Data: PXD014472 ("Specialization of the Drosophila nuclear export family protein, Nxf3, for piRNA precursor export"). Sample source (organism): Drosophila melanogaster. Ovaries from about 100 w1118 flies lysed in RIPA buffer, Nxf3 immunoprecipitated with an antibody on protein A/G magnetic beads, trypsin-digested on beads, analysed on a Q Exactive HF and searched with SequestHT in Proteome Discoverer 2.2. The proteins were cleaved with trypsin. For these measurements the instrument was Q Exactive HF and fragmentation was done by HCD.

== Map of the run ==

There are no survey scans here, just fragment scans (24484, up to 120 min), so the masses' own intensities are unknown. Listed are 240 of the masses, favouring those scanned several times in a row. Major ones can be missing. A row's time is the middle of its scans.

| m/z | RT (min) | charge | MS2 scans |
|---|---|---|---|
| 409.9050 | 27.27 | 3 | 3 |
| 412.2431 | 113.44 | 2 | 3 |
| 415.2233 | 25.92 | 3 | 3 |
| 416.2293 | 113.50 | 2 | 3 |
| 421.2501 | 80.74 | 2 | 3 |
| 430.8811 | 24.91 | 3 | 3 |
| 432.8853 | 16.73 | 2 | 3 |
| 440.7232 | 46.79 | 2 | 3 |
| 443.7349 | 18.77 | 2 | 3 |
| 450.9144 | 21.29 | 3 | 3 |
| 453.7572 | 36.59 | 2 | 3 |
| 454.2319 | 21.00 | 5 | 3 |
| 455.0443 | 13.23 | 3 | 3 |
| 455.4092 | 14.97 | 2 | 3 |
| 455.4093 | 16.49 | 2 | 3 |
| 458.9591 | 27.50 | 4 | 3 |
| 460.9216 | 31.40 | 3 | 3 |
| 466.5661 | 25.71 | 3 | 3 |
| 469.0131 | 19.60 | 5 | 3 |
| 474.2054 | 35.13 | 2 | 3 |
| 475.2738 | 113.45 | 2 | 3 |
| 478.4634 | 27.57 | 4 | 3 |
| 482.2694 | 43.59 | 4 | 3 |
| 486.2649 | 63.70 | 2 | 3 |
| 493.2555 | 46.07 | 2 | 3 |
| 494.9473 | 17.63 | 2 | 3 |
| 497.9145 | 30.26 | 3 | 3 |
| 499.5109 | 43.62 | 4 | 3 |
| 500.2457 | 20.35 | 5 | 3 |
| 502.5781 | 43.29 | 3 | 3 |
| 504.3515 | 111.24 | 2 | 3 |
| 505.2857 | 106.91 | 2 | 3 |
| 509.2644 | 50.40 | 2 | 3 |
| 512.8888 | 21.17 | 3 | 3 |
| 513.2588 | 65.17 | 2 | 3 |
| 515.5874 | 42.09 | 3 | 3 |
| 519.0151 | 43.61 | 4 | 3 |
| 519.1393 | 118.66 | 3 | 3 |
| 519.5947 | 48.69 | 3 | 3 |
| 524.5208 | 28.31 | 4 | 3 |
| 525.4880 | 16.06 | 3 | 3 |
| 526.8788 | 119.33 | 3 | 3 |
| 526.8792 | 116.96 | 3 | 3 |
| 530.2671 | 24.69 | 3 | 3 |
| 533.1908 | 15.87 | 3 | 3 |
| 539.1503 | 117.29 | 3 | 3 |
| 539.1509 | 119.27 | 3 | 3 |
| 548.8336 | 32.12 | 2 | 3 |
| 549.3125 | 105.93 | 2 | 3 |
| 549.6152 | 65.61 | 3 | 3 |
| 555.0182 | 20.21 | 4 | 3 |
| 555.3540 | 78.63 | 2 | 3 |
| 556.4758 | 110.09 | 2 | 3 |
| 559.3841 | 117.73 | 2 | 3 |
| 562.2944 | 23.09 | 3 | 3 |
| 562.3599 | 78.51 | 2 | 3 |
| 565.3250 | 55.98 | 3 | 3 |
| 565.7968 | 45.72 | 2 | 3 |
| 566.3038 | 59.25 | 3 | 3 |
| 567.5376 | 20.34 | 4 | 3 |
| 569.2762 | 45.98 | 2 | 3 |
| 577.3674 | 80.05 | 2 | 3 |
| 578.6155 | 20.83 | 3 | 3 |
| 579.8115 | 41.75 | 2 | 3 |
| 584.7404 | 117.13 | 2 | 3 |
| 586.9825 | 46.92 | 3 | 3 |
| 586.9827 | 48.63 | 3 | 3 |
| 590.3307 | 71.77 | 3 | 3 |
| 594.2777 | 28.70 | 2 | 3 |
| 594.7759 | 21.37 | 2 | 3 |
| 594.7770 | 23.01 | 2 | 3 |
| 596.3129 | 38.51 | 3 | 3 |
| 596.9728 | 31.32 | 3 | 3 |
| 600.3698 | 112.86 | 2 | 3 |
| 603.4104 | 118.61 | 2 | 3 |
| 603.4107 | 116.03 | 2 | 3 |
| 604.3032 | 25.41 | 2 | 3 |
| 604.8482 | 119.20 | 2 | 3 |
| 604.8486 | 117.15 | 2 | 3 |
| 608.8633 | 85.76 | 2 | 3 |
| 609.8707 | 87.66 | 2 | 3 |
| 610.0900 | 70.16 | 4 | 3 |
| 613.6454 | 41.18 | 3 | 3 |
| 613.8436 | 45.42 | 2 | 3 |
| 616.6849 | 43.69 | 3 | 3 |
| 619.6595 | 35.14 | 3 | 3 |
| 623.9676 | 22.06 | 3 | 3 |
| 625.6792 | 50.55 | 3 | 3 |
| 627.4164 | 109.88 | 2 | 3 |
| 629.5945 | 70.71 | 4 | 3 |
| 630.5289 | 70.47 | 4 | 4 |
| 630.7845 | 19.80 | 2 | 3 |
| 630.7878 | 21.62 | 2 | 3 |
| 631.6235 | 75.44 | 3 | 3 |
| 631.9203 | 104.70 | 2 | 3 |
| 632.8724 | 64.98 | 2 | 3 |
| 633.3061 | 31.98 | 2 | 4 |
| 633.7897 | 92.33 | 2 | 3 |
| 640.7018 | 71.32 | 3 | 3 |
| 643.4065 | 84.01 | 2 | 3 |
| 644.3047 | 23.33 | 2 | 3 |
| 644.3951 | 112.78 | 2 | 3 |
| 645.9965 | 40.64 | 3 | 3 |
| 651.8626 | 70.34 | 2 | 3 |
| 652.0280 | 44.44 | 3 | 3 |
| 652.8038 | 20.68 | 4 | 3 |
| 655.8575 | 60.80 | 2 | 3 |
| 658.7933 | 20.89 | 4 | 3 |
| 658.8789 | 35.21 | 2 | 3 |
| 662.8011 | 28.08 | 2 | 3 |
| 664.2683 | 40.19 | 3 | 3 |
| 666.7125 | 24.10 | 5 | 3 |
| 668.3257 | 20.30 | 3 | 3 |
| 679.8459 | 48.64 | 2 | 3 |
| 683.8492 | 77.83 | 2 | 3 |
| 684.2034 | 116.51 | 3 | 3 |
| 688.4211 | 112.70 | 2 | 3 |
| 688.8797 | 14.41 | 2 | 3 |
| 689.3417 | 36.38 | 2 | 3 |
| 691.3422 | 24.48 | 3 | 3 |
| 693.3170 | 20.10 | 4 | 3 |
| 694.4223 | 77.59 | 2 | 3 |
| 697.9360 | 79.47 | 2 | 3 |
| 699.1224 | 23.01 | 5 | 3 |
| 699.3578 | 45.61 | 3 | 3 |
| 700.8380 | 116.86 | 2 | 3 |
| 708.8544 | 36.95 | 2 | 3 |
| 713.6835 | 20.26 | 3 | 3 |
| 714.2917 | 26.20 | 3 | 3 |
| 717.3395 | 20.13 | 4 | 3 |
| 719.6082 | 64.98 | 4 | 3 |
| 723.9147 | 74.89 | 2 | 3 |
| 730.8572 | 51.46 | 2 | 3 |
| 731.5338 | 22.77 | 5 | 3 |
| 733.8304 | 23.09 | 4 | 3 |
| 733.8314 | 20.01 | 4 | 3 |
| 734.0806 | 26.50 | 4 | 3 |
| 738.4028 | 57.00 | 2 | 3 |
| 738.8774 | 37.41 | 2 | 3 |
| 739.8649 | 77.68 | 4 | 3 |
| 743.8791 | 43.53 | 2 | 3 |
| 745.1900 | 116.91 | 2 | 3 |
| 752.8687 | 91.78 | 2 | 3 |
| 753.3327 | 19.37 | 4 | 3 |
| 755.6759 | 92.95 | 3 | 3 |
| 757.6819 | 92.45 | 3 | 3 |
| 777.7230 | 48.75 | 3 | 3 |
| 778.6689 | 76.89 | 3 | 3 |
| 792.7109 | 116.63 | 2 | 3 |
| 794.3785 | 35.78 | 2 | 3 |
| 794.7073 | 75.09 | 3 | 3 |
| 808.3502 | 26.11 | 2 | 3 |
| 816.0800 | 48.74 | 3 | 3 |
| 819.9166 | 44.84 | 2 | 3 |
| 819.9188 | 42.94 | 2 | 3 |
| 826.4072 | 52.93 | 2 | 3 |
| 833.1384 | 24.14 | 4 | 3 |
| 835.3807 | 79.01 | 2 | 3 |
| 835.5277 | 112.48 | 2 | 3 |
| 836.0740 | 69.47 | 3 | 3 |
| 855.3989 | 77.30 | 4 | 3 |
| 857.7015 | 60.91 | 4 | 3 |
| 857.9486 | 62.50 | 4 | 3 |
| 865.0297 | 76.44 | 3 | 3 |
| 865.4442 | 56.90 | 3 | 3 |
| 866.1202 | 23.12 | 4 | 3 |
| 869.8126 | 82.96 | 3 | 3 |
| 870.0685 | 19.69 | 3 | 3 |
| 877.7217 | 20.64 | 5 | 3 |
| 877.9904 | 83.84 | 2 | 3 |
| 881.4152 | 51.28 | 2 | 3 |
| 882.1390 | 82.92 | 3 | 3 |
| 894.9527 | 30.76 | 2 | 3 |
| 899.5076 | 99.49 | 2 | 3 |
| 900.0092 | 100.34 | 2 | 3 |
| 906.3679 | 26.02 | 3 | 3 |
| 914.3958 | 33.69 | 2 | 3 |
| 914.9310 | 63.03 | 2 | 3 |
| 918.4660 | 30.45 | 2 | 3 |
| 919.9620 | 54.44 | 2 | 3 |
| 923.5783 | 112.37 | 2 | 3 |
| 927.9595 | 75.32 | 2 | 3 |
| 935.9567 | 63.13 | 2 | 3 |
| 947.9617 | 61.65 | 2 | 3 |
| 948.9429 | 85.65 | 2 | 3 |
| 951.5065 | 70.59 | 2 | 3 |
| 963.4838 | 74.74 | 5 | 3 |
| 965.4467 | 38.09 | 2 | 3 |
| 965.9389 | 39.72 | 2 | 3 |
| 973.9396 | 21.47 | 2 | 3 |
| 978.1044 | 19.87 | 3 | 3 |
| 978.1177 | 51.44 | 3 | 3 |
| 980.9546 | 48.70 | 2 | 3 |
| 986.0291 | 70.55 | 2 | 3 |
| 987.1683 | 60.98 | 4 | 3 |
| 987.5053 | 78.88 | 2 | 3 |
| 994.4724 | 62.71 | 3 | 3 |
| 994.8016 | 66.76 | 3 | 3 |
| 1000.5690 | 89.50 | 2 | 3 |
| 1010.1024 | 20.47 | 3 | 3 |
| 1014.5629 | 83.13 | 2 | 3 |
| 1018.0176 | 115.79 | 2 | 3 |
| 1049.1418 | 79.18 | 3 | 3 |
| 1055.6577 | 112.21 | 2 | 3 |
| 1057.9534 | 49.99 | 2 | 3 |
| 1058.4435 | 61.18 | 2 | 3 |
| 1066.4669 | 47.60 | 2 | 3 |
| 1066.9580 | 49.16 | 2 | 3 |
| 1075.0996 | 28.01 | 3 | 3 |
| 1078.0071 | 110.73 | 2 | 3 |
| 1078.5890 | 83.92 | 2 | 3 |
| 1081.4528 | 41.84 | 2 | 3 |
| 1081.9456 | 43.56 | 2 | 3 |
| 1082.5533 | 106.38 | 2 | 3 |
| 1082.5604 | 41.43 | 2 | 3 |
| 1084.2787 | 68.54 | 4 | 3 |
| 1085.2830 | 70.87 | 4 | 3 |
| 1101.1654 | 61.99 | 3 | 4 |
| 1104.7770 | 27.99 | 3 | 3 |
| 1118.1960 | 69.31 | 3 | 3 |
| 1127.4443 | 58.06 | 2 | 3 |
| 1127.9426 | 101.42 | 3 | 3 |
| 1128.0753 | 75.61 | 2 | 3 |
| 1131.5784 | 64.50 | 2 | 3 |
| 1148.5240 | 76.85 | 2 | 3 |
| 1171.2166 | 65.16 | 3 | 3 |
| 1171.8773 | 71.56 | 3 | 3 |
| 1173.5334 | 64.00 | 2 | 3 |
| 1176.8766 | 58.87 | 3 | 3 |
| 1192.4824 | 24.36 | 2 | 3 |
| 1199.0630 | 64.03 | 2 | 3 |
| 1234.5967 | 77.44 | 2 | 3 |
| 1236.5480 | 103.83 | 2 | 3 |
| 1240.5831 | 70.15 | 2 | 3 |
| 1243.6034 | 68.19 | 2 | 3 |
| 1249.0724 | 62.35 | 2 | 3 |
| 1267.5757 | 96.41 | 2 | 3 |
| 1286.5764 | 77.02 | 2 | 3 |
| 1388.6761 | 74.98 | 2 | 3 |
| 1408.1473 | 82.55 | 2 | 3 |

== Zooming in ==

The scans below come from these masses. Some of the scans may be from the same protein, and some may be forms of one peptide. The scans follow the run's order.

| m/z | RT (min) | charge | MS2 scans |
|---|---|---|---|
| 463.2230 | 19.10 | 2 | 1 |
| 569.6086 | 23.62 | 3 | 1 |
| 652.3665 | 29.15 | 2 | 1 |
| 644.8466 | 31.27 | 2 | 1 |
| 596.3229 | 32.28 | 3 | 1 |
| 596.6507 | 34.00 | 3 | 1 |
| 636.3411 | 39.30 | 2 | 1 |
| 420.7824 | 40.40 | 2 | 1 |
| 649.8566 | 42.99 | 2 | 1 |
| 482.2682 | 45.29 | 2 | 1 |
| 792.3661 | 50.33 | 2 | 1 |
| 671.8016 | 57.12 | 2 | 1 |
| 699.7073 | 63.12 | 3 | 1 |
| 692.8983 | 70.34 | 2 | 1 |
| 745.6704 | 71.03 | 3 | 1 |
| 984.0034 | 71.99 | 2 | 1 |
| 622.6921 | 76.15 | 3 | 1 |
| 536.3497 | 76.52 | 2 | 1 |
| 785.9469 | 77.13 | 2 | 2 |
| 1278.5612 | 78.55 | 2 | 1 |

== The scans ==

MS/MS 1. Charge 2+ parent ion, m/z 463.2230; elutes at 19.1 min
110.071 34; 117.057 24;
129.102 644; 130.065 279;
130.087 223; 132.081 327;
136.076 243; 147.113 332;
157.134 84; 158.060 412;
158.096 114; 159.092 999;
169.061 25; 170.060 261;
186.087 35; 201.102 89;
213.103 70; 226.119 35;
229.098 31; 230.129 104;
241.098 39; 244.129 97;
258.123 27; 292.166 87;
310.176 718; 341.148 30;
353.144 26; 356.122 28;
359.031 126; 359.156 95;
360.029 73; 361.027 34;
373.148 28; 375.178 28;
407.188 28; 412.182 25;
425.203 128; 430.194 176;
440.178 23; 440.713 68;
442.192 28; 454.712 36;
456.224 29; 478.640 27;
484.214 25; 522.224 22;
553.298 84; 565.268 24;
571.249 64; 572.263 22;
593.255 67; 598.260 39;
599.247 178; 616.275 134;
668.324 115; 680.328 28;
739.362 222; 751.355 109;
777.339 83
Ranking:
  WADKDYK	0.99
Source protein: Small ribosomal subunit protein uS12 (RpS23, Q8T3U2)
Peaks accounted for:
m/z 129.10: y1-H2O
m/z 130.09: y1-NH3
m/z 136.08: immonium Y
m/z 147.11: y1
m/z 159.09: immonium W
m/z 230.13: a2
m/z 244.13: int. DK
m/z 258.12: b2
m/z 292.17: y2-H2O
m/z 310.18: y2
m/z 359.16: int. DKD
m/z 373.15: b3
m/z 407.19: y3-H2O
m/z 425.20: y3
m/z 430.19: int. ADKD
m/z 454.71: precursor-NH3++
m/z 484.21: b4-NH3
m/z 553.30: y4
m/z 598.26: b5-H2O
m/z 599.25: b5-NH3
m/z 616.28: b5
m/z 668.32: y5
m/z 739.36: y6

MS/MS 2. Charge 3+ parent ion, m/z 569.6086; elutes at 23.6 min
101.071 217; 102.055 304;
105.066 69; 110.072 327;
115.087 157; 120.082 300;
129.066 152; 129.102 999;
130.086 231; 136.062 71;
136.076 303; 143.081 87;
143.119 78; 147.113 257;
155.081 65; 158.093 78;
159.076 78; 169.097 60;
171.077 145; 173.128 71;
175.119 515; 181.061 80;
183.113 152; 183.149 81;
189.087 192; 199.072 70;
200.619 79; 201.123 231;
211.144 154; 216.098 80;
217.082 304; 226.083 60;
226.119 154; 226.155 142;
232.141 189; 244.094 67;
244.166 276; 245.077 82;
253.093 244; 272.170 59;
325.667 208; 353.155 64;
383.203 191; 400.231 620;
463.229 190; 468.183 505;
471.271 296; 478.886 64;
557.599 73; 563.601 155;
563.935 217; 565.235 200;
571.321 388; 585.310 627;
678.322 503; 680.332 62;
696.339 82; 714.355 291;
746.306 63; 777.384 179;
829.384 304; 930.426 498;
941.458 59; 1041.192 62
Ranking:
  SQHDPLVTDENAPQR	0.99
Source protein: Protein LTV1 homolog (LTV1, Q7KN79)
Peaks accounted for:
m/z 101.07: immonium Q
m/z 102.06: immonium E
m/z 110.07: immonium H
m/z 158.09: y1-NH3
m/z 169.10: int. AP
m/z 173.13: int. VT-CO
m/z 175.12: y1
m/z 183.11: int. VT-H2O
m/z 183.15: int. PL-CO
m/z 189.09: int. TD-CO
m/z 199.07: b2-NH3
m/z 200.62: y3++
m/z 201.12: int. VT
m/z 211.14: int. PL
m/z 216.10: b2
m/z 217.08: int. TD
m/z 226.08: b4-NH3++
m/z 226.12: int. PQ
m/z 244.09: int. EN
m/z 245.08: int. DE
m/z 253.09: int. HD
m/z 353.16: b3
m/z 383.20: y3-NH3
m/z 400.23: y3
m/z 463.23: int. HDPL
m/z 468.18: b4
m/z 471.27: y4
m/z 563.60: precursor-H2O+++
m/z 563.94: precursor-NH3+++
m/z 565.24: b5
m/z 585.31: y5
m/z 678.32: b6
m/z 696.34: y6-H2O
m/z 714.36: y6
m/z 777.38: b7
m/z 829.38: y7
m/z 930.43: y8

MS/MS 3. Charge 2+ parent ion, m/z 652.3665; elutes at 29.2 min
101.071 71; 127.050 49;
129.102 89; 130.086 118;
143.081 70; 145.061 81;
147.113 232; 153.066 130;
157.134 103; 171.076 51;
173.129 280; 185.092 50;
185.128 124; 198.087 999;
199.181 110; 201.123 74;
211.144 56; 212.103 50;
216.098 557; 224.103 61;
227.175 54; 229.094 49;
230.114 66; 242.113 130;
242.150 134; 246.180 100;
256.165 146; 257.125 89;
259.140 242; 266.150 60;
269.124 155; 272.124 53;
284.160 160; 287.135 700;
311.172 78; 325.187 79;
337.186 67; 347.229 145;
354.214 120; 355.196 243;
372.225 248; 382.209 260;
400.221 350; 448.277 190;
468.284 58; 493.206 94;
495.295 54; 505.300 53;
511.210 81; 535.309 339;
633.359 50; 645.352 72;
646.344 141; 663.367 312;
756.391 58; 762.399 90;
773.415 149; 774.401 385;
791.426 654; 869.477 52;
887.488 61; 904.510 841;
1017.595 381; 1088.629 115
Ranking:
  GSAALIQQSTTVK	0.99
Source protein: Large ribosomal subunit protein uL6 (RpL9, P50882)
Peaks accounted for:
m/z 101.07: immonium Q
m/z 127.05: b2-H2O
m/z 129.10: y1-H2O
m/z 130.09: y1-NH3
m/z 143.08: int. AA
m/z 145.06: b2
m/z 147.11: y1
m/z 157.13: int. AL-CO
m/z 173.13: int. TV-CO
m/z 185.13: int. AL
m/z 198.09: b3-H2O
m/z 199.18: int. LI-CO
m/z 201.12: int. TV
m/z 212.10: int. SAA-H2O
m/z 216.10: b3
m/z 227.18: int. LI
m/z 230.11: int. SAA
m/z 242.15: int. IQ
m/z 246.18: y2
m/z 256.17: int. AAL
m/z 257.13: int. QQ
m/z 259.14: a4
m/z 269.12: b4-H2O
m/z 287.14: b4
m/z 347.23: y3
m/z 372.23: a5
m/z 382.21: b5-H2O
m/z 400.22: b5
m/z 448.28: y4
m/z 495.30: b6-H2O
m/z 535.31: y5
m/z 645.35: y6-H2O
m/z 646.34: y6-NH3
m/z 663.37: y6
m/z 773.42: y7-H2O
m/z 774.40: y7-NH3
m/z 791.43: y7
m/z 887.49: y8-NH3
m/z 904.51: y8
m/z 1017.60: y9
m/z 1088.63: y10

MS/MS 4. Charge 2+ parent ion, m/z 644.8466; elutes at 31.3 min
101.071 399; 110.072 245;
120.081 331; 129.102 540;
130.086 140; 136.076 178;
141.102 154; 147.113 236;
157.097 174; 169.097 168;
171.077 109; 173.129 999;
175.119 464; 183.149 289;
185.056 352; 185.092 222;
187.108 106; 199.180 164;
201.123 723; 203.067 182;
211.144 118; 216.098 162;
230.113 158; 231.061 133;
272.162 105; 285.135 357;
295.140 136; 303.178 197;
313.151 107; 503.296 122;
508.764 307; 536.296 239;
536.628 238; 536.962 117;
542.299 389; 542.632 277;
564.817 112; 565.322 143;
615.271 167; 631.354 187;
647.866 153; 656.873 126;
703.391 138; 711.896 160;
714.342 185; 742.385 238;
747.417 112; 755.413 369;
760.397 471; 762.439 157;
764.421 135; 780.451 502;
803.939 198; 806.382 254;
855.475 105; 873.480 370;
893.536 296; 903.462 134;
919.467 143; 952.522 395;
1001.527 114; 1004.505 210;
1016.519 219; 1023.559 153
Ranking:
  VSTQLEQSLQR	0.99
Source protein: Nucleoporin Ndc1 (Ndc1, Q9VCG4)
Peaks accounted for:
m/z 101.07: immonium Q
m/z 169.10: b2-H2O
m/z 175.12: y1
m/z 187.11: b2
m/z 303.18: y2
m/z 503.30: y4
m/z 631.35: y5
m/z 742.39: y6-H2O
m/z 760.40: y6
m/z 855.48: y7-H2O
m/z 873.48: y7

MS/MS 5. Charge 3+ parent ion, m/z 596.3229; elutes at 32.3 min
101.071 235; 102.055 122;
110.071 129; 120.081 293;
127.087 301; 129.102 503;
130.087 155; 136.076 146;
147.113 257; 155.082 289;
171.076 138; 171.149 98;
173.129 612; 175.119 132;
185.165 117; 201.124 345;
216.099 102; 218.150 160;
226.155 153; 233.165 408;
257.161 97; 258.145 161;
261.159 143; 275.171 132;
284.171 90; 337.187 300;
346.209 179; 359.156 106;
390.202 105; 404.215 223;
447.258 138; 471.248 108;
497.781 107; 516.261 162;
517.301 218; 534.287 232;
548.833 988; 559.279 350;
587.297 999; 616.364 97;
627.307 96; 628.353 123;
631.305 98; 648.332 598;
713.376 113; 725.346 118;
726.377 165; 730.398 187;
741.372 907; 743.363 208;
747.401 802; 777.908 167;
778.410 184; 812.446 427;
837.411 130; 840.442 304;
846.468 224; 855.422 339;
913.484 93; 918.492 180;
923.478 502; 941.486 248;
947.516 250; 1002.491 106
Ranking:
  RVEMAPGVTVVNSTAQK	0.99
Source protein: Large ribosomal subunit protein uL6 (RpL9, P50882)
Peaks accounted for:
m/z 101.07: immonium Q
m/z 102.06: immonium E
m/z 129.10: y1-H2O
m/z 130.09: y1-NH3
m/z 147.11: y1
m/z 257.16: y2-H2O
m/z 258.15: y2-NH3
m/z 275.17: y2
m/z 346.21: y3
m/z 447.26: y4
m/z 471.25: b9++
m/z 516.26: b4
m/z 534.29: y5
m/z 587.30: b5
m/z 631.31: y6-NH3
m/z 648.33: y6
m/z 713.38: a7
m/z 741.37: b7
m/z 747.40: y7
m/z 812.45: a8
m/z 840.44: b8
m/z 846.47: y8
m/z 923.48: b9-H2O
m/z 941.49: b9
m/z 947.52: y9

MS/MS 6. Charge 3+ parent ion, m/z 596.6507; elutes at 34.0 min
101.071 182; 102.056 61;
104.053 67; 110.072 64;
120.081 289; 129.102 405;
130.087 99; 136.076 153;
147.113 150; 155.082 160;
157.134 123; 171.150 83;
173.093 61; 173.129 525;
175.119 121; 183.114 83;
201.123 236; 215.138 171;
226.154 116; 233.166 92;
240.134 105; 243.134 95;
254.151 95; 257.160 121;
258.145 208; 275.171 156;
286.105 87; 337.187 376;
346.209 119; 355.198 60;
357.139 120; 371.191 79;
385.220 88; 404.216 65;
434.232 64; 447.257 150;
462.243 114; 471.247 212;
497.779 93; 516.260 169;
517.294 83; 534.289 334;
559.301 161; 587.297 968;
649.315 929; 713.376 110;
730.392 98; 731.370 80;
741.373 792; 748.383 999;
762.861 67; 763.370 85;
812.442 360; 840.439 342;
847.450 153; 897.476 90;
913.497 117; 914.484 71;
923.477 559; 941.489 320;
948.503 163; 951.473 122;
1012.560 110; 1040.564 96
Compared with scan 5, the neutral mass is about 0.98 Da heavier. The peaks in common include that scan's b8, b9, b9++, y1, y2, y3, y4 and y5. Moved by the same mass: that scan's y6 to 649.32, y7 to 748.38, y8 to 847.45, y9 to 948.50.
Ranking:
  RVEMAPGVTVVN[+0.9840]STAQK	0.99
Source protein: Large ribosomal subunit protein uL6 (RpL9, P50882)
Peaks accounted for:
m/z 101.07: immonium Q
m/z 102.06: immonium E
m/z 104.05: immonium M
m/z 120.08: b2-NH3++
m/z 129.10: y1-H2O
m/z 130.09: y1-NH3
m/z 147.11: y1
m/z 155.08: int. PG
m/z 173.09: int. TA
m/z 173.13: int. VT-CO
m/z 183.11: int. VT-H2O
m/z 201.12: int. VT
m/z 254.15: int. PGV
m/z 257.16: y2-H2O
m/z 258.15: y2-NH3
m/z 275.17: y2
m/z 346.21: y3
m/z 355.20: int. PGVT
m/z 371.19: b7++
m/z 385.22: b3
m/z 447.26: y4
m/z 462.24: b9-H2O++
m/z 471.25: b9++
m/z 516.26: b4
m/z 534.29: y5
m/z 559.30: a5
m/z 587.30: b5
m/z 649.32: y6
m/z 713.38: a7
m/z 741.37: b7
m/z 748.38: y7
m/z 812.44: a8
m/z 840.44: b8
m/z 847.45: y8
m/z 913.50: a9
m/z 923.48: b9-H2O
m/z 941.49: b9
m/z 948.50: y9
m/z 1012.56: a10
m/z 1040.56: b10

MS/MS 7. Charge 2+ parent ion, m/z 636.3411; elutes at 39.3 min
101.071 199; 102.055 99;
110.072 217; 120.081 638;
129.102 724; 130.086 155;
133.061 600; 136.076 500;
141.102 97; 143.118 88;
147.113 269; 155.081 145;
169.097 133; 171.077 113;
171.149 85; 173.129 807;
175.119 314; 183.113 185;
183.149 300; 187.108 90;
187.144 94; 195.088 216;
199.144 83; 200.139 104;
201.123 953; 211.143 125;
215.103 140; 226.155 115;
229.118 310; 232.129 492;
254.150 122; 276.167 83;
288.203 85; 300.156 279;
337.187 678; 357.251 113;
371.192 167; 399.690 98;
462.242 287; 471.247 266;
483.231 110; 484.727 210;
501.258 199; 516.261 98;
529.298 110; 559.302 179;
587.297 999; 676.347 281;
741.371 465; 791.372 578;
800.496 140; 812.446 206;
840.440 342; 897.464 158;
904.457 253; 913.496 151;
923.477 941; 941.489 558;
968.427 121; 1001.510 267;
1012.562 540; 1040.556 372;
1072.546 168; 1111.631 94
Compared with scan 5, the neutral mass is about 515.28 Da lighter. The peaks in common include scan 5's b4, b5, b7, b8, b9 and b9++. Moved by the same mass: that scan's y7 to 232.13 (y2 here).
Ranking:
  RVEMAPGVTVVN	0.99
Source protein: Large ribosomal subunit protein uL6 (RpL9, P50882)
Peaks accounted for:
m/z 102.06: immonium E
m/z 133.06: y1
m/z 215.10: y2-NH3
m/z 232.13: y2
m/z 254.15: int. PGV
m/z 371.19: b7++
m/z 462.24: b9-H2O++
m/z 471.25: b9++
m/z 516.26: b4
m/z 559.30: a5
m/z 587.30: b5
m/z 741.37: b7
m/z 812.45: a8
m/z 840.44: b8
m/z 913.50: a9
m/z 923.48: b9-H2O
m/z 941.49: b9
m/z 1012.56: a10
m/z 1040.56: b10

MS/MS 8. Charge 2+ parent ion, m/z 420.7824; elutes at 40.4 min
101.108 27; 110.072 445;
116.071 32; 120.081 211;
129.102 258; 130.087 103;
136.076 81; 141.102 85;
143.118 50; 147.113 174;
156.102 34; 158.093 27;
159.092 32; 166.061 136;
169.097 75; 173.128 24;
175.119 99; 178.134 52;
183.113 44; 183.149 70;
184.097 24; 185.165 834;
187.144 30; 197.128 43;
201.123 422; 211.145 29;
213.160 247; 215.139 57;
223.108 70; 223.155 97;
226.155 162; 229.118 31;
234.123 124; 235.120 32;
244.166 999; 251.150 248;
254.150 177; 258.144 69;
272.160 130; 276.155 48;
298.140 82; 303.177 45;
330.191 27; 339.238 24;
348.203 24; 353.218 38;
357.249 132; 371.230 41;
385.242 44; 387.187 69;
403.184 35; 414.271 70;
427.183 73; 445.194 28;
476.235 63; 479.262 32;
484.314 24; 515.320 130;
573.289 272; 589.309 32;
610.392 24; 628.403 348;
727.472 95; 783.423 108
Ranking:
  IVGTLIPK	0.99
Source protein: Protein strawberry notch (sno, A8JUV0)
Peaks accounted for:
m/z 101.11: immonium K
m/z 129.10: y1-H2O
m/z 130.09: y1-NH3
m/z 147.11: y1
m/z 185.17: a2
m/z 213.16: b2
m/z 226.16: y2-H2O
m/z 244.17: y2
m/z 254.15: int. GTL-H2O
m/z 258.14: int. VGT
m/z 272.16: int. GTL
m/z 339.24: y3-H2O
m/z 353.22: b4-H2O
m/z 357.25: y3
m/z 371.23: b4
m/z 385.24: int. GTLI
m/z 484.31: b5
m/z 610.39: y6-H2O
m/z 628.40: y6
m/z 727.47: y7
Another precursor seems to contribute: DLLHPLPAEEK, charge 3, m/z 421.23; its peaks: b2 229.12, y2 276.16, y4 476.24, b4 479.26, y5 573.29, y7 783.42

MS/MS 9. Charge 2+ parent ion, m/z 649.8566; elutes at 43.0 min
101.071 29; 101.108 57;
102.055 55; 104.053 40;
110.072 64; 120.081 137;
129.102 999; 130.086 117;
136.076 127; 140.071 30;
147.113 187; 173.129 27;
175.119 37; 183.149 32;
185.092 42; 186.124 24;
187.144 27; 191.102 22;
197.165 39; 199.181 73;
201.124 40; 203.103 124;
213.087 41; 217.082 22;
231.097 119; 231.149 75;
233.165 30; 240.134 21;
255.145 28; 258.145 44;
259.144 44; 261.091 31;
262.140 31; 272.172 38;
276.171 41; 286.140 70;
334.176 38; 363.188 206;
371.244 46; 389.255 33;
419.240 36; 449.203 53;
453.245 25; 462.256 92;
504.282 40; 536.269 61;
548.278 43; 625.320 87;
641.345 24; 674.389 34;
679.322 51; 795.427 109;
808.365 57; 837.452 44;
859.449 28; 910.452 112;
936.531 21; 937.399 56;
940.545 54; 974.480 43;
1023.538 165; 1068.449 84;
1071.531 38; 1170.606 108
Ranking:
  KFLDGLYVSEK	0.99
Source protein: Large ribosomal subunit protein uL6 (RpL9, P50882)
Peaks accounted for:
m/z 101.11: a1
m/z 102.06: immonium E
m/z 120.08: immonium F
m/z 129.10: y1-H2O
m/z 130.09: y1-NH3
m/z 136.08: immonium Y
m/z 147.11: y1
m/z 258.15: y2-H2O
m/z 259.14: b2-NH3
m/z 276.17: b2
m/z 286.14: int. LDG
m/z 334.18: int. GLY
m/z 363.19: y3
m/z 371.24: b3-H2O
m/z 389.26: b3
m/z 449.20: int. DGLY
m/z 462.26: y4
m/z 504.28: b4
m/z 625.32: y5
m/z 641.35: precursor-NH3++
m/z 674.39: b6
m/z 795.43: y7
m/z 837.45: b7
m/z 910.45: y8
m/z 1170.61: y10

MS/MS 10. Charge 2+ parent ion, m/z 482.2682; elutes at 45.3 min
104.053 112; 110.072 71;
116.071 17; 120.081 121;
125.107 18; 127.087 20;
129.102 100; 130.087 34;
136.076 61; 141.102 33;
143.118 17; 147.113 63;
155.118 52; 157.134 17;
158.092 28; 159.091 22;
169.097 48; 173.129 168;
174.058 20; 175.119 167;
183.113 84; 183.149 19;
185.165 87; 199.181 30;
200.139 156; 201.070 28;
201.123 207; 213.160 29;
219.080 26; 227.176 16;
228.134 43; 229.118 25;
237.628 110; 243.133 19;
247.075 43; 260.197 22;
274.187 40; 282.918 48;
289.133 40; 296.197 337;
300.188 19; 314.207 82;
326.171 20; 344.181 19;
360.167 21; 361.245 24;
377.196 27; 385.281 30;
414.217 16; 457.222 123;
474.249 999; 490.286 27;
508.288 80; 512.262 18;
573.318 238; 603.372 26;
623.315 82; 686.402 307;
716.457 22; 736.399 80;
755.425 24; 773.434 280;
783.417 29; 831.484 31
Ranking:
  NLIDAYVR	0.90
Source protein: PHD and RING finger domain-containing protein 1 (Dmel\CG2926, Q9VNE0)
Peaks accounted for:
m/z 136.08: immonium Y
m/z 158.09: y1-NH3
m/z 175.12: y1
m/z 200.14: a2
m/z 228.13: b2
m/z 274.19: y2
m/z 508.29: y4
m/z 623.32: y5
m/z 736.40: y6

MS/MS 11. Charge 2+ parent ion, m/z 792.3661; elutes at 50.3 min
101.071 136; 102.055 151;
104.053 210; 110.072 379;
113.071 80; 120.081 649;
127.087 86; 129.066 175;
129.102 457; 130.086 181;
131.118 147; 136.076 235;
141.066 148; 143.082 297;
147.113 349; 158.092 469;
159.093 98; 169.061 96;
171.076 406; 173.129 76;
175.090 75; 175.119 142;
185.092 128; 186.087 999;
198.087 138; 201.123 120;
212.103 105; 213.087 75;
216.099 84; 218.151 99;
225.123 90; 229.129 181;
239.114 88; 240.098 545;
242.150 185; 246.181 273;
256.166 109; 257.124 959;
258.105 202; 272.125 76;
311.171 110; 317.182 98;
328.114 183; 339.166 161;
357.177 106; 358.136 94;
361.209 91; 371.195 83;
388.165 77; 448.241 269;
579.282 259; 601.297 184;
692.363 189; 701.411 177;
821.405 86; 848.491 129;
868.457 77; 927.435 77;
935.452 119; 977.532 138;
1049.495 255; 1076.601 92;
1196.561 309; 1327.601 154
Ranking:
  NAAMFNNELMSDVK	0.99
Source protein: Lute, isoform D (lute, A0A0B4KGU2)
Peaks accounted for:
m/z 102.06: immonium E
m/z 104.05: immonium M
m/z 120.08: immonium F
m/z 129.10: y1-H2O
m/z 130.09: y1-NH3
m/z 143.08: int. AA
m/z 147.11: y1
m/z 158.09: a2
m/z 169.06: b2-NH3
m/z 186.09: b2
m/z 229.13: a3
m/z 239.11: b3-H2O
m/z 240.10: b3-NH3
m/z 246.18: y2
m/z 257.12: b3
m/z 339.17: int. NEL-H2O
m/z 357.18: int. NEL
m/z 358.14: int. NNE
m/z 361.21: y3
m/z 388.17: b4
m/z 448.24: y4
m/z 579.28: y5
m/z 692.36: y6
m/z 821.41: y7
m/z 935.45: y8
m/z 1049.50: y9
m/z 1196.56: y10
m/z 1327.60: y11

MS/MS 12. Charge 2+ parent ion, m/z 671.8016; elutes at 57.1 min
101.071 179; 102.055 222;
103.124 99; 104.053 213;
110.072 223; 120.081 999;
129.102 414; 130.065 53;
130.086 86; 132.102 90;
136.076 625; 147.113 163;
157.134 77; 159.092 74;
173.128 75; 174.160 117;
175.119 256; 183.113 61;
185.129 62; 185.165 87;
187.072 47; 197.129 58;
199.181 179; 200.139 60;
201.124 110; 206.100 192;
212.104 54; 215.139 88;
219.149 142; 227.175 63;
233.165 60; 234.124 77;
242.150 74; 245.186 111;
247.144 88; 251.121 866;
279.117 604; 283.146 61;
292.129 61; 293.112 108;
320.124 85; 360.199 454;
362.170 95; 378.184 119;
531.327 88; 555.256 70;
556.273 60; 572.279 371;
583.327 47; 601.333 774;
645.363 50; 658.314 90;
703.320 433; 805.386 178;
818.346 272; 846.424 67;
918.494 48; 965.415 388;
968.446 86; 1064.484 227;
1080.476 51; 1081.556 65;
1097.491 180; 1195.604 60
Ranking:
  MFVFDMPDGGAR	0.99
Source protein: SD06427p (CG9799, Q960D6)
Peaks accounted for:
m/z 104.05: immonium M
m/z 120.08: immonium F
m/z 175.12: y1
m/z 219.15: int. FV-CO
m/z 247.14: int. FV
m/z 251.12: a2
m/z 279.12: b2
m/z 360.20: y4
m/z 362.17: int. VFD
m/z 378.18: b3
m/z 555.26: y6-NH3
m/z 572.28: y6
m/z 703.32: y7
m/z 818.35: y8
m/z 965.42: y9
m/z 1064.48: y10

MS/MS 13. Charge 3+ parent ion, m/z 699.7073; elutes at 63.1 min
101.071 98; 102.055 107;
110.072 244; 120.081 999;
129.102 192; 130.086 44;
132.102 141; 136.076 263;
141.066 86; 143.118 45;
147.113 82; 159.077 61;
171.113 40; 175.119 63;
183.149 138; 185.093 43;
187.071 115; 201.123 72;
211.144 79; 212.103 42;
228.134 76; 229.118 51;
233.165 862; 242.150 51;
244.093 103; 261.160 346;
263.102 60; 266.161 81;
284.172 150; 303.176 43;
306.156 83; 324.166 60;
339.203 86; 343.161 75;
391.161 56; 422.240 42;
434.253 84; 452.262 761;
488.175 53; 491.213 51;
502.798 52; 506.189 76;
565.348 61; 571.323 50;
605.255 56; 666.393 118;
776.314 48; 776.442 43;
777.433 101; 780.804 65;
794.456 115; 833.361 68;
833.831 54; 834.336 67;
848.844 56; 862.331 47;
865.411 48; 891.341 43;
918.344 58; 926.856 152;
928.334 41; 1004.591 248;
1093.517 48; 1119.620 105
Ranking:
  FIVGGEFDIDPIQTIPAHK	0.99
Source protein: Lute, isoform D (lute, A0A0B4KGU2)
Peaks accounted for:
m/z 101.07: immonium Q
m/z 102.06: immonium E
m/z 110.07: immonium H
m/z 120.08: immonium F
m/z 129.10: y1-H2O
m/z 130.09: y1-NH3
m/z 147.11: y1
m/z 159.08: int. GE-CO
m/z 183.15: int. PI-CO
m/z 187.07: int. GE
m/z 201.12: int. DI-CO
m/z 211.14: int. PI
m/z 229.12: int. DI
m/z 233.17: a2
m/z 242.15: int. IQ
m/z 244.09: int. GGE
m/z 261.16: b2
m/z 263.10: int. FD
m/z 266.16: y2-H2O
m/z 284.17: y2
m/z 306.16: int. PAH
m/z 339.20: int. PIQ
m/z 343.16: int. VGGE
m/z 391.16: int. GGEF
m/z 434.25: y4-H2O
m/z 452.26: y4
m/z 491.21: int. FDID
m/z 502.80: y9++
m/z 565.35: y5
m/z 666.39: y6
m/z 776.44: y7-H2O
m/z 777.43: y7-NH3
m/z 794.46: y7
m/z 865.41: b8
m/z 1004.59: y9
m/z 1093.52: b10
m/z 1119.62: y10

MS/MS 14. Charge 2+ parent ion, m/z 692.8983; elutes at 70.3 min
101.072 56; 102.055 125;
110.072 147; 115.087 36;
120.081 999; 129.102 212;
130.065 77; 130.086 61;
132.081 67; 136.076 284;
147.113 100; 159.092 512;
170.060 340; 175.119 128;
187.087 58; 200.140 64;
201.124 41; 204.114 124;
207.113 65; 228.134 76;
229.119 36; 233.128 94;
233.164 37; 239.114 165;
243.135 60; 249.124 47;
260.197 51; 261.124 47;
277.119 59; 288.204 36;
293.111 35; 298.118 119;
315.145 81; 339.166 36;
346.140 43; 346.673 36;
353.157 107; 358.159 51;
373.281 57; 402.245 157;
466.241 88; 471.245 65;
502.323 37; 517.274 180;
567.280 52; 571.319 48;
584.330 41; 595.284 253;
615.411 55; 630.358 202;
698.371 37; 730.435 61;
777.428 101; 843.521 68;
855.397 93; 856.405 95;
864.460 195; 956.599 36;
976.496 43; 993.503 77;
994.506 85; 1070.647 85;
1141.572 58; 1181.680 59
Ranking:
  WQNLLDLELIK	0.99
Source protein: SD06427p (CG9799, Q960D6)
Peaks accounted for:
m/z 101.07: immonium Q
m/z 102.06: immonium E
m/z 129.10: y1-H2O
m/z 130.09: y1-NH3
m/z 147.11: y1
m/z 159.09: immonium W
m/z 260.20: y2
m/z 298.12: b2-NH3
m/z 315.15: b2
m/z 358.16: int. DLE
m/z 373.28: y3
m/z 471.25: int. LDLE
m/z 502.32: y4
m/z 615.41: y5
m/z 730.44: y6
m/z 843.52: y7
m/z 956.60: y8
m/z 994.51: b8-H2O
m/z 1070.65: y9
m/z 1181.68: y10-NH3

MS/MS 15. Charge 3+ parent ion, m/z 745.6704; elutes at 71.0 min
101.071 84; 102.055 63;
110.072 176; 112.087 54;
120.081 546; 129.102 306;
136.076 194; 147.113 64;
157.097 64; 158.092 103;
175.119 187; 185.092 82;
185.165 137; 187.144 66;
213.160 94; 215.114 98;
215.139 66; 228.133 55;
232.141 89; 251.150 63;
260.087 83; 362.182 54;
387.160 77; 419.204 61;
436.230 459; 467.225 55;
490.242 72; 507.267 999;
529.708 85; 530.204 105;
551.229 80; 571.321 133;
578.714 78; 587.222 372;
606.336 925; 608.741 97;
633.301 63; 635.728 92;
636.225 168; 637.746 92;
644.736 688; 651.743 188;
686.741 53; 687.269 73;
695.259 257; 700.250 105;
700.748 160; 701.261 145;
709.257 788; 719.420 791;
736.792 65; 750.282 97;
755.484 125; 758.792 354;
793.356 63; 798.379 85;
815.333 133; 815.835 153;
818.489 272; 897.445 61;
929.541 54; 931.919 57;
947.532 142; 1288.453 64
Ranking:
  DGSLNYIEENDEVLVAGFGR with a calcium ion in place of two protons (+37.947 Da); the site is not settled	0.90
Source protein: Small ribosomal subunit protein uS12 (RpS23, Q8T3U2)
Peaks accounted for:
m/z 102.06: immonium E
m/z 112.09: immonium R-NH3
m/z 120.08: immonium F
m/z 136.08: immonium Y
m/z 158.09: y1-NH3
m/z 175.12: y1
m/z 185.17: int. VL-CO
m/z 213.16: int. VL
m/z 215.11: y2-NH3
m/z 228.13: int. LN
m/z 232.14: y2
m/z 260.09: b3
m/z 362.18: y3-NH3
m/z 419.20: y4-NH3
m/z 436.23: y4
m/z 490.24: y5-NH3
m/z 507.27: y5
m/z 606.34: y6
m/z 719.42: y7
m/z 793.36: y14++
m/z 818.49: y8
m/z 931.92: y16++
m/z 947.53: y9
m/z 1288.45: b11

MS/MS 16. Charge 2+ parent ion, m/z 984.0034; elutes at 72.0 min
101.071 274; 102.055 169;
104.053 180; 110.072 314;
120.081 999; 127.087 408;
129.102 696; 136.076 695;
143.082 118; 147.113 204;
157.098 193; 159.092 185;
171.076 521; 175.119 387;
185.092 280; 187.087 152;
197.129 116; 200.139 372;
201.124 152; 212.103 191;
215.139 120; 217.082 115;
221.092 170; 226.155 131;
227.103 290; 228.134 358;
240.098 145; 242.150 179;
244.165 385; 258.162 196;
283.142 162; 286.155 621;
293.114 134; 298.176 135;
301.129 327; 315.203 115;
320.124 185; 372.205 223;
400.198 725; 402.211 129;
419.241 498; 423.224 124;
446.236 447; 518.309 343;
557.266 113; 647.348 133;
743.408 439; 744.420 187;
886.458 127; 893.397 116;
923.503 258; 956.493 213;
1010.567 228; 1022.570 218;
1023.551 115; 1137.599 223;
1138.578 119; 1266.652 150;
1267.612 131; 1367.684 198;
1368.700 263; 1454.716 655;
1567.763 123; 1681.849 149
Ranking:
  VWNISTEDVYLEVPFR	0.99
Source protein: SD06427p (CG9799, Q960D6)
Peaks accounted for:
m/z 102.06: immonium E
m/z 120.08: immonium F
m/z 136.08: immonium Y
m/z 159.09: immonium W
m/z 175.12: y1
m/z 197.13: int. VP
m/z 200.14: int. NI-CO
m/z 201.12: int. IS
m/z 228.13: int. NI
m/z 258.16: a2
m/z 286.16: b2
m/z 301.13: int. WN
m/z 372.21: a3
m/z 400.20: b3
m/z 402.21: y3-NH3
m/z 419.24: y3
m/z 518.31: y4
m/z 647.35: y5
m/z 743.41: y6-NH3
m/z 923.50: y7
m/z 1022.57: y8
m/z 1137.60: y9
m/z 1266.65: y10
m/z 1367.68: y11
m/z 1454.72: y12
m/z 1681.85: y14

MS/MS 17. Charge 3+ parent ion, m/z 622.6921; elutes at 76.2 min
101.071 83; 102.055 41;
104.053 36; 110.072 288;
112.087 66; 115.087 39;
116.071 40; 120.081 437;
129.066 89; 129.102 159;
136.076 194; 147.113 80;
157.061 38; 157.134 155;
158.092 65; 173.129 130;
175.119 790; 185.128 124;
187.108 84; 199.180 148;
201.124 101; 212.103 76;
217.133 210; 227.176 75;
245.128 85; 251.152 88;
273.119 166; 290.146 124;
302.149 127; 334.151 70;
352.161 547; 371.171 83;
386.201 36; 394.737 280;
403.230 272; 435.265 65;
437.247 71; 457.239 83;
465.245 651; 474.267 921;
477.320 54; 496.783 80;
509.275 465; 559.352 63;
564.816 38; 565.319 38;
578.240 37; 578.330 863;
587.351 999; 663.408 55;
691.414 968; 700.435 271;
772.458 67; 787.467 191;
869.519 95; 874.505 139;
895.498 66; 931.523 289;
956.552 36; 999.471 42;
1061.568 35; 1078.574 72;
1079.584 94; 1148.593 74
Ranking:
  DVHLLLPFGSSLIAIDR	0.99
Source protein: SD06427p (CG9799, Q960D6)
Peaks accounted for:
m/z 110.07: immonium H
m/z 112.09: immonium R-NH3
m/z 120.08: immonium F
m/z 157.13: int. IA-CO
m/z 158.09: y1-NH3
m/z 173.13: int. SL-CO
m/z 175.12: y1
m/z 185.13: int. IA
m/z 187.11: a2
m/z 199.18: int. LL-CO
m/z 201.12: int. SL
m/z 217.13: int. PF-CO
m/z 227.18: int. LL
m/z 245.13: int. PF
m/z 251.15: int. HL
m/z 273.12: y2-NH3
m/z 290.15: y2
m/z 302.15: int. PFG
m/z 334.15: b3-H2O
m/z 352.16: b3
m/z 386.20: y3-NH3
m/z 394.74: b7++
m/z 403.23: y3
m/z 437.25: a4
m/z 457.24: y4-NH3
m/z 465.25: b4
m/z 474.27: y4
m/z 477.32: int. HLLL
m/z 496.78: b9++
m/z 578.33: b5
m/z 587.35: y5
m/z 691.41: b6
m/z 700.44: y6
m/z 787.47: y7
m/z 874.51: y8
m/z 931.52: y9
m/z 1061.57: b10-H2O
m/z 1079.58: b10

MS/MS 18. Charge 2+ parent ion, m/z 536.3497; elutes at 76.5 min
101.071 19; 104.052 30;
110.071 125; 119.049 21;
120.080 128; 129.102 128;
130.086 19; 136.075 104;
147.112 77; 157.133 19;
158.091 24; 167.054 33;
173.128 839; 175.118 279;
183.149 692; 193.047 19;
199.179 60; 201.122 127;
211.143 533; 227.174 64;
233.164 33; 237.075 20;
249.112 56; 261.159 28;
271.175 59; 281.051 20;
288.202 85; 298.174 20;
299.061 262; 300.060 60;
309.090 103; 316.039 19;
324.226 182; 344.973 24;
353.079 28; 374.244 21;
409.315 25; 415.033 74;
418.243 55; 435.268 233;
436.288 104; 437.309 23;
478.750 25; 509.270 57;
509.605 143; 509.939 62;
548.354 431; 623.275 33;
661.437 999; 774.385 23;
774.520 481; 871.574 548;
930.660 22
Ranking:
  SLPLLLIFR	0.90
  SLPLLLFIR	0.10
Two adjacent residues could be the other way round.
Source protein: PFTAIRE-interacting factor 1A, isoform H (Pif1A, A0A0B4JDD0)
Peaks accounted for (best match):
m/z 120.08: immonium F
m/z 158.09: y1-NH3
m/z 173.13: a2
m/z 175.12: y1
m/z 183.15: int. LP-CO
m/z 199.18: int. LL-CO
m/z 201.12: b2
m/z 211.14: int. LP
m/z 227.17: int. LL
m/z 233.16: int. IF-CO
m/z 261.16: int. IF
m/z 298.17: b3
m/z 324.23: int. LPL
m/z 374.24: int. LIF
m/z 418.24: y3-NH3
m/z 435.27: y3
m/z 436.29: y7++
m/z 437.31: int. LPLL
m/z 548.35: y4
m/z 661.44: y5
m/z 774.52: y6
m/z 871.57: y7

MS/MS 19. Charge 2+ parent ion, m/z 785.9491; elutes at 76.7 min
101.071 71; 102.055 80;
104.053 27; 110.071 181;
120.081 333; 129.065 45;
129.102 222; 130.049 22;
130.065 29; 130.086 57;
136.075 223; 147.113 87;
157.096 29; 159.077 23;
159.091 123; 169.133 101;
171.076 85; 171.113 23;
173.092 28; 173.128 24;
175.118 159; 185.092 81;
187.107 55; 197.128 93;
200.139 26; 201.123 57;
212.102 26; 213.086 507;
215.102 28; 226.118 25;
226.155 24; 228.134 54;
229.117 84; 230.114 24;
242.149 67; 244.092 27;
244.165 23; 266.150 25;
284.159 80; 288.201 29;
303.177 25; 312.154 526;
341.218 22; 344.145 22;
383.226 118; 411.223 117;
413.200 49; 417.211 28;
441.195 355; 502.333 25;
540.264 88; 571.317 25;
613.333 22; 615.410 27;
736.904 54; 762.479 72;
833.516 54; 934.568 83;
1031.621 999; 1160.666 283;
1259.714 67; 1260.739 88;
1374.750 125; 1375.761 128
Ranking:
  VPDVEPTAFLTLLR	0.99
Source protein: Lute, isoform D (lute, A0A0B4KGU2)
Peaks accounted for:
m/z 102.06: immonium E
m/z 120.08: immonium F
m/z 169.13: a2
m/z 173.09: int. TA
m/z 175.12: y1
m/z 185.09: int. PD-CO
m/z 187.11: int. DV-CO
m/z 197.13: b2
m/z 201.12: int. VE-CO
m/z 213.09: int. PD
m/z 215.10: int. DV
m/z 229.12: int. VE
m/z 284.16: a3
m/z 288.20: y2
m/z 312.15: b3
m/z 344.15: int. DVE
m/z 383.23: a4
m/z 411.22: b4
m/z 417.21: int. PTAF
m/z 441.20: int. PDVE
m/z 502.33: y4
m/z 540.26: b5
m/z 615.41: y5
m/z 762.48: y6
m/z 833.52: y7
m/z 934.57: y8
m/z 1031.62: y9
m/z 1160.67: y10
m/z 1259.71: y11
m/z 1374.75: y12
m/z 1375.76: y12 iso1

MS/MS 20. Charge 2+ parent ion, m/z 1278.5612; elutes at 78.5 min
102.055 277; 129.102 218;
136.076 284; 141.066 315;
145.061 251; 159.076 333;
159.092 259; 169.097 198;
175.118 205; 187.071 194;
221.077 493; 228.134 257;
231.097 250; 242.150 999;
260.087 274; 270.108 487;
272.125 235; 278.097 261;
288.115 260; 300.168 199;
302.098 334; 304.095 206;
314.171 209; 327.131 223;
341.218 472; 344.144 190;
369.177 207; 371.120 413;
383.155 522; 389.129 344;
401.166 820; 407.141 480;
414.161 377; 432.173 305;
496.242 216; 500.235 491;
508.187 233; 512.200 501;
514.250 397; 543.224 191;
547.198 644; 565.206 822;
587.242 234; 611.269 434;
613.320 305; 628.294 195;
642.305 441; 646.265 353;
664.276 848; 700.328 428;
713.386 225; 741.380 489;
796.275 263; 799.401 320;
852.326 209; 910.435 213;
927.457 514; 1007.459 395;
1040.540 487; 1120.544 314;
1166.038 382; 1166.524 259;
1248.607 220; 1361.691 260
Ranking: unassigned

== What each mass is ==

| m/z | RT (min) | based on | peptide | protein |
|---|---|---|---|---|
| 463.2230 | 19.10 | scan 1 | WADKDYK | RpS23 |
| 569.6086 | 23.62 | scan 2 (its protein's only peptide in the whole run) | SQHDPLVTDENAPQR | LTV1 (rests on one peptide) |
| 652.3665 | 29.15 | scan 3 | GSAALIQQSTTVK | RpL9 |
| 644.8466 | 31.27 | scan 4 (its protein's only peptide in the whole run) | VSTQLEQSLQR | Ndc1 (rests on one peptide) |
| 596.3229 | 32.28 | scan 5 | RVEMAPGVTVVNSTAQK | RpL9 |
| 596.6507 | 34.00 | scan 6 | RVEMAPGVTVVN[+0.9840]STAQK | RpL9 |
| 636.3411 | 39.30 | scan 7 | RVEMAPGVTVVN | RpL9 |
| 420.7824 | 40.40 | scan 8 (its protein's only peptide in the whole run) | IVGTLIPK | sno (rests on one peptide) |
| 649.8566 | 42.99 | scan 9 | KFLDGLYVSEK | RpL9 |
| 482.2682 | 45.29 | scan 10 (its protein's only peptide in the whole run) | NLIDAYVR | PHD and RING finger domain-containing protein 1 (Q9VNE0) (rests on one peptide) |
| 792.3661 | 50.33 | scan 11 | NAAMFNNELMSDVK | lute |
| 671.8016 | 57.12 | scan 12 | MFVFDMPDGGAR | SD06427p (Q960D6) |
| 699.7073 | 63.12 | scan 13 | FIVGGEFDIDPIQTIPAHK | lute |
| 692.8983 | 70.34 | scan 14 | WQNLLDLELIK | SD06427p (Q960D6) |
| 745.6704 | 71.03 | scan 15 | DGSLNYIEENDEVLVAGFGR with a calcium ion in place of two protons (+37.947 Da); the site is not settled | RpS23 |
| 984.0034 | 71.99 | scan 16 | VWNISTEDVYLEVPFR | SD06427p (Q960D6) |
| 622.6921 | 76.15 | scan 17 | DVHLLLPFGSSLIAIDR | SD06427p (Q960D6) |
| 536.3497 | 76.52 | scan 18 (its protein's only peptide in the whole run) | SLPLLLIFR | Pif1A (rests on one peptide) |
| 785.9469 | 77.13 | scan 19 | VPDVEPTAFLTLLR | lute |
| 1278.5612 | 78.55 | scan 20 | no label | - |

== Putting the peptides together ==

- Scans 1 and 15: 2 peptides of Small ribosomal subunit protein uS12 (RpS23, Q8T3U2). These scans cover residues 22-28 and 88-107 of its 143 residues.
- Scans 3, 5, 6, 7 and 9: 4 peptides of Large ribosomal subunit protein uL6 (RpL9, P50882). These scans cover residues 123-139, 154-166 and 172-182 of its 190 residues.
- Scans 11, 13 and 19: 3 peptides of Lute, isoform D (lute, A0A0B4KGU2). These scans cover residues 202-234 and 261-274 of its 735 residues.
- Scans 12, 14, 16 and 17: 4 peptides of SD06427p (CG9799, Q960D6). These scans cover residues 120-136, 142-157, 314-325 and 733-743 of its 922 residues.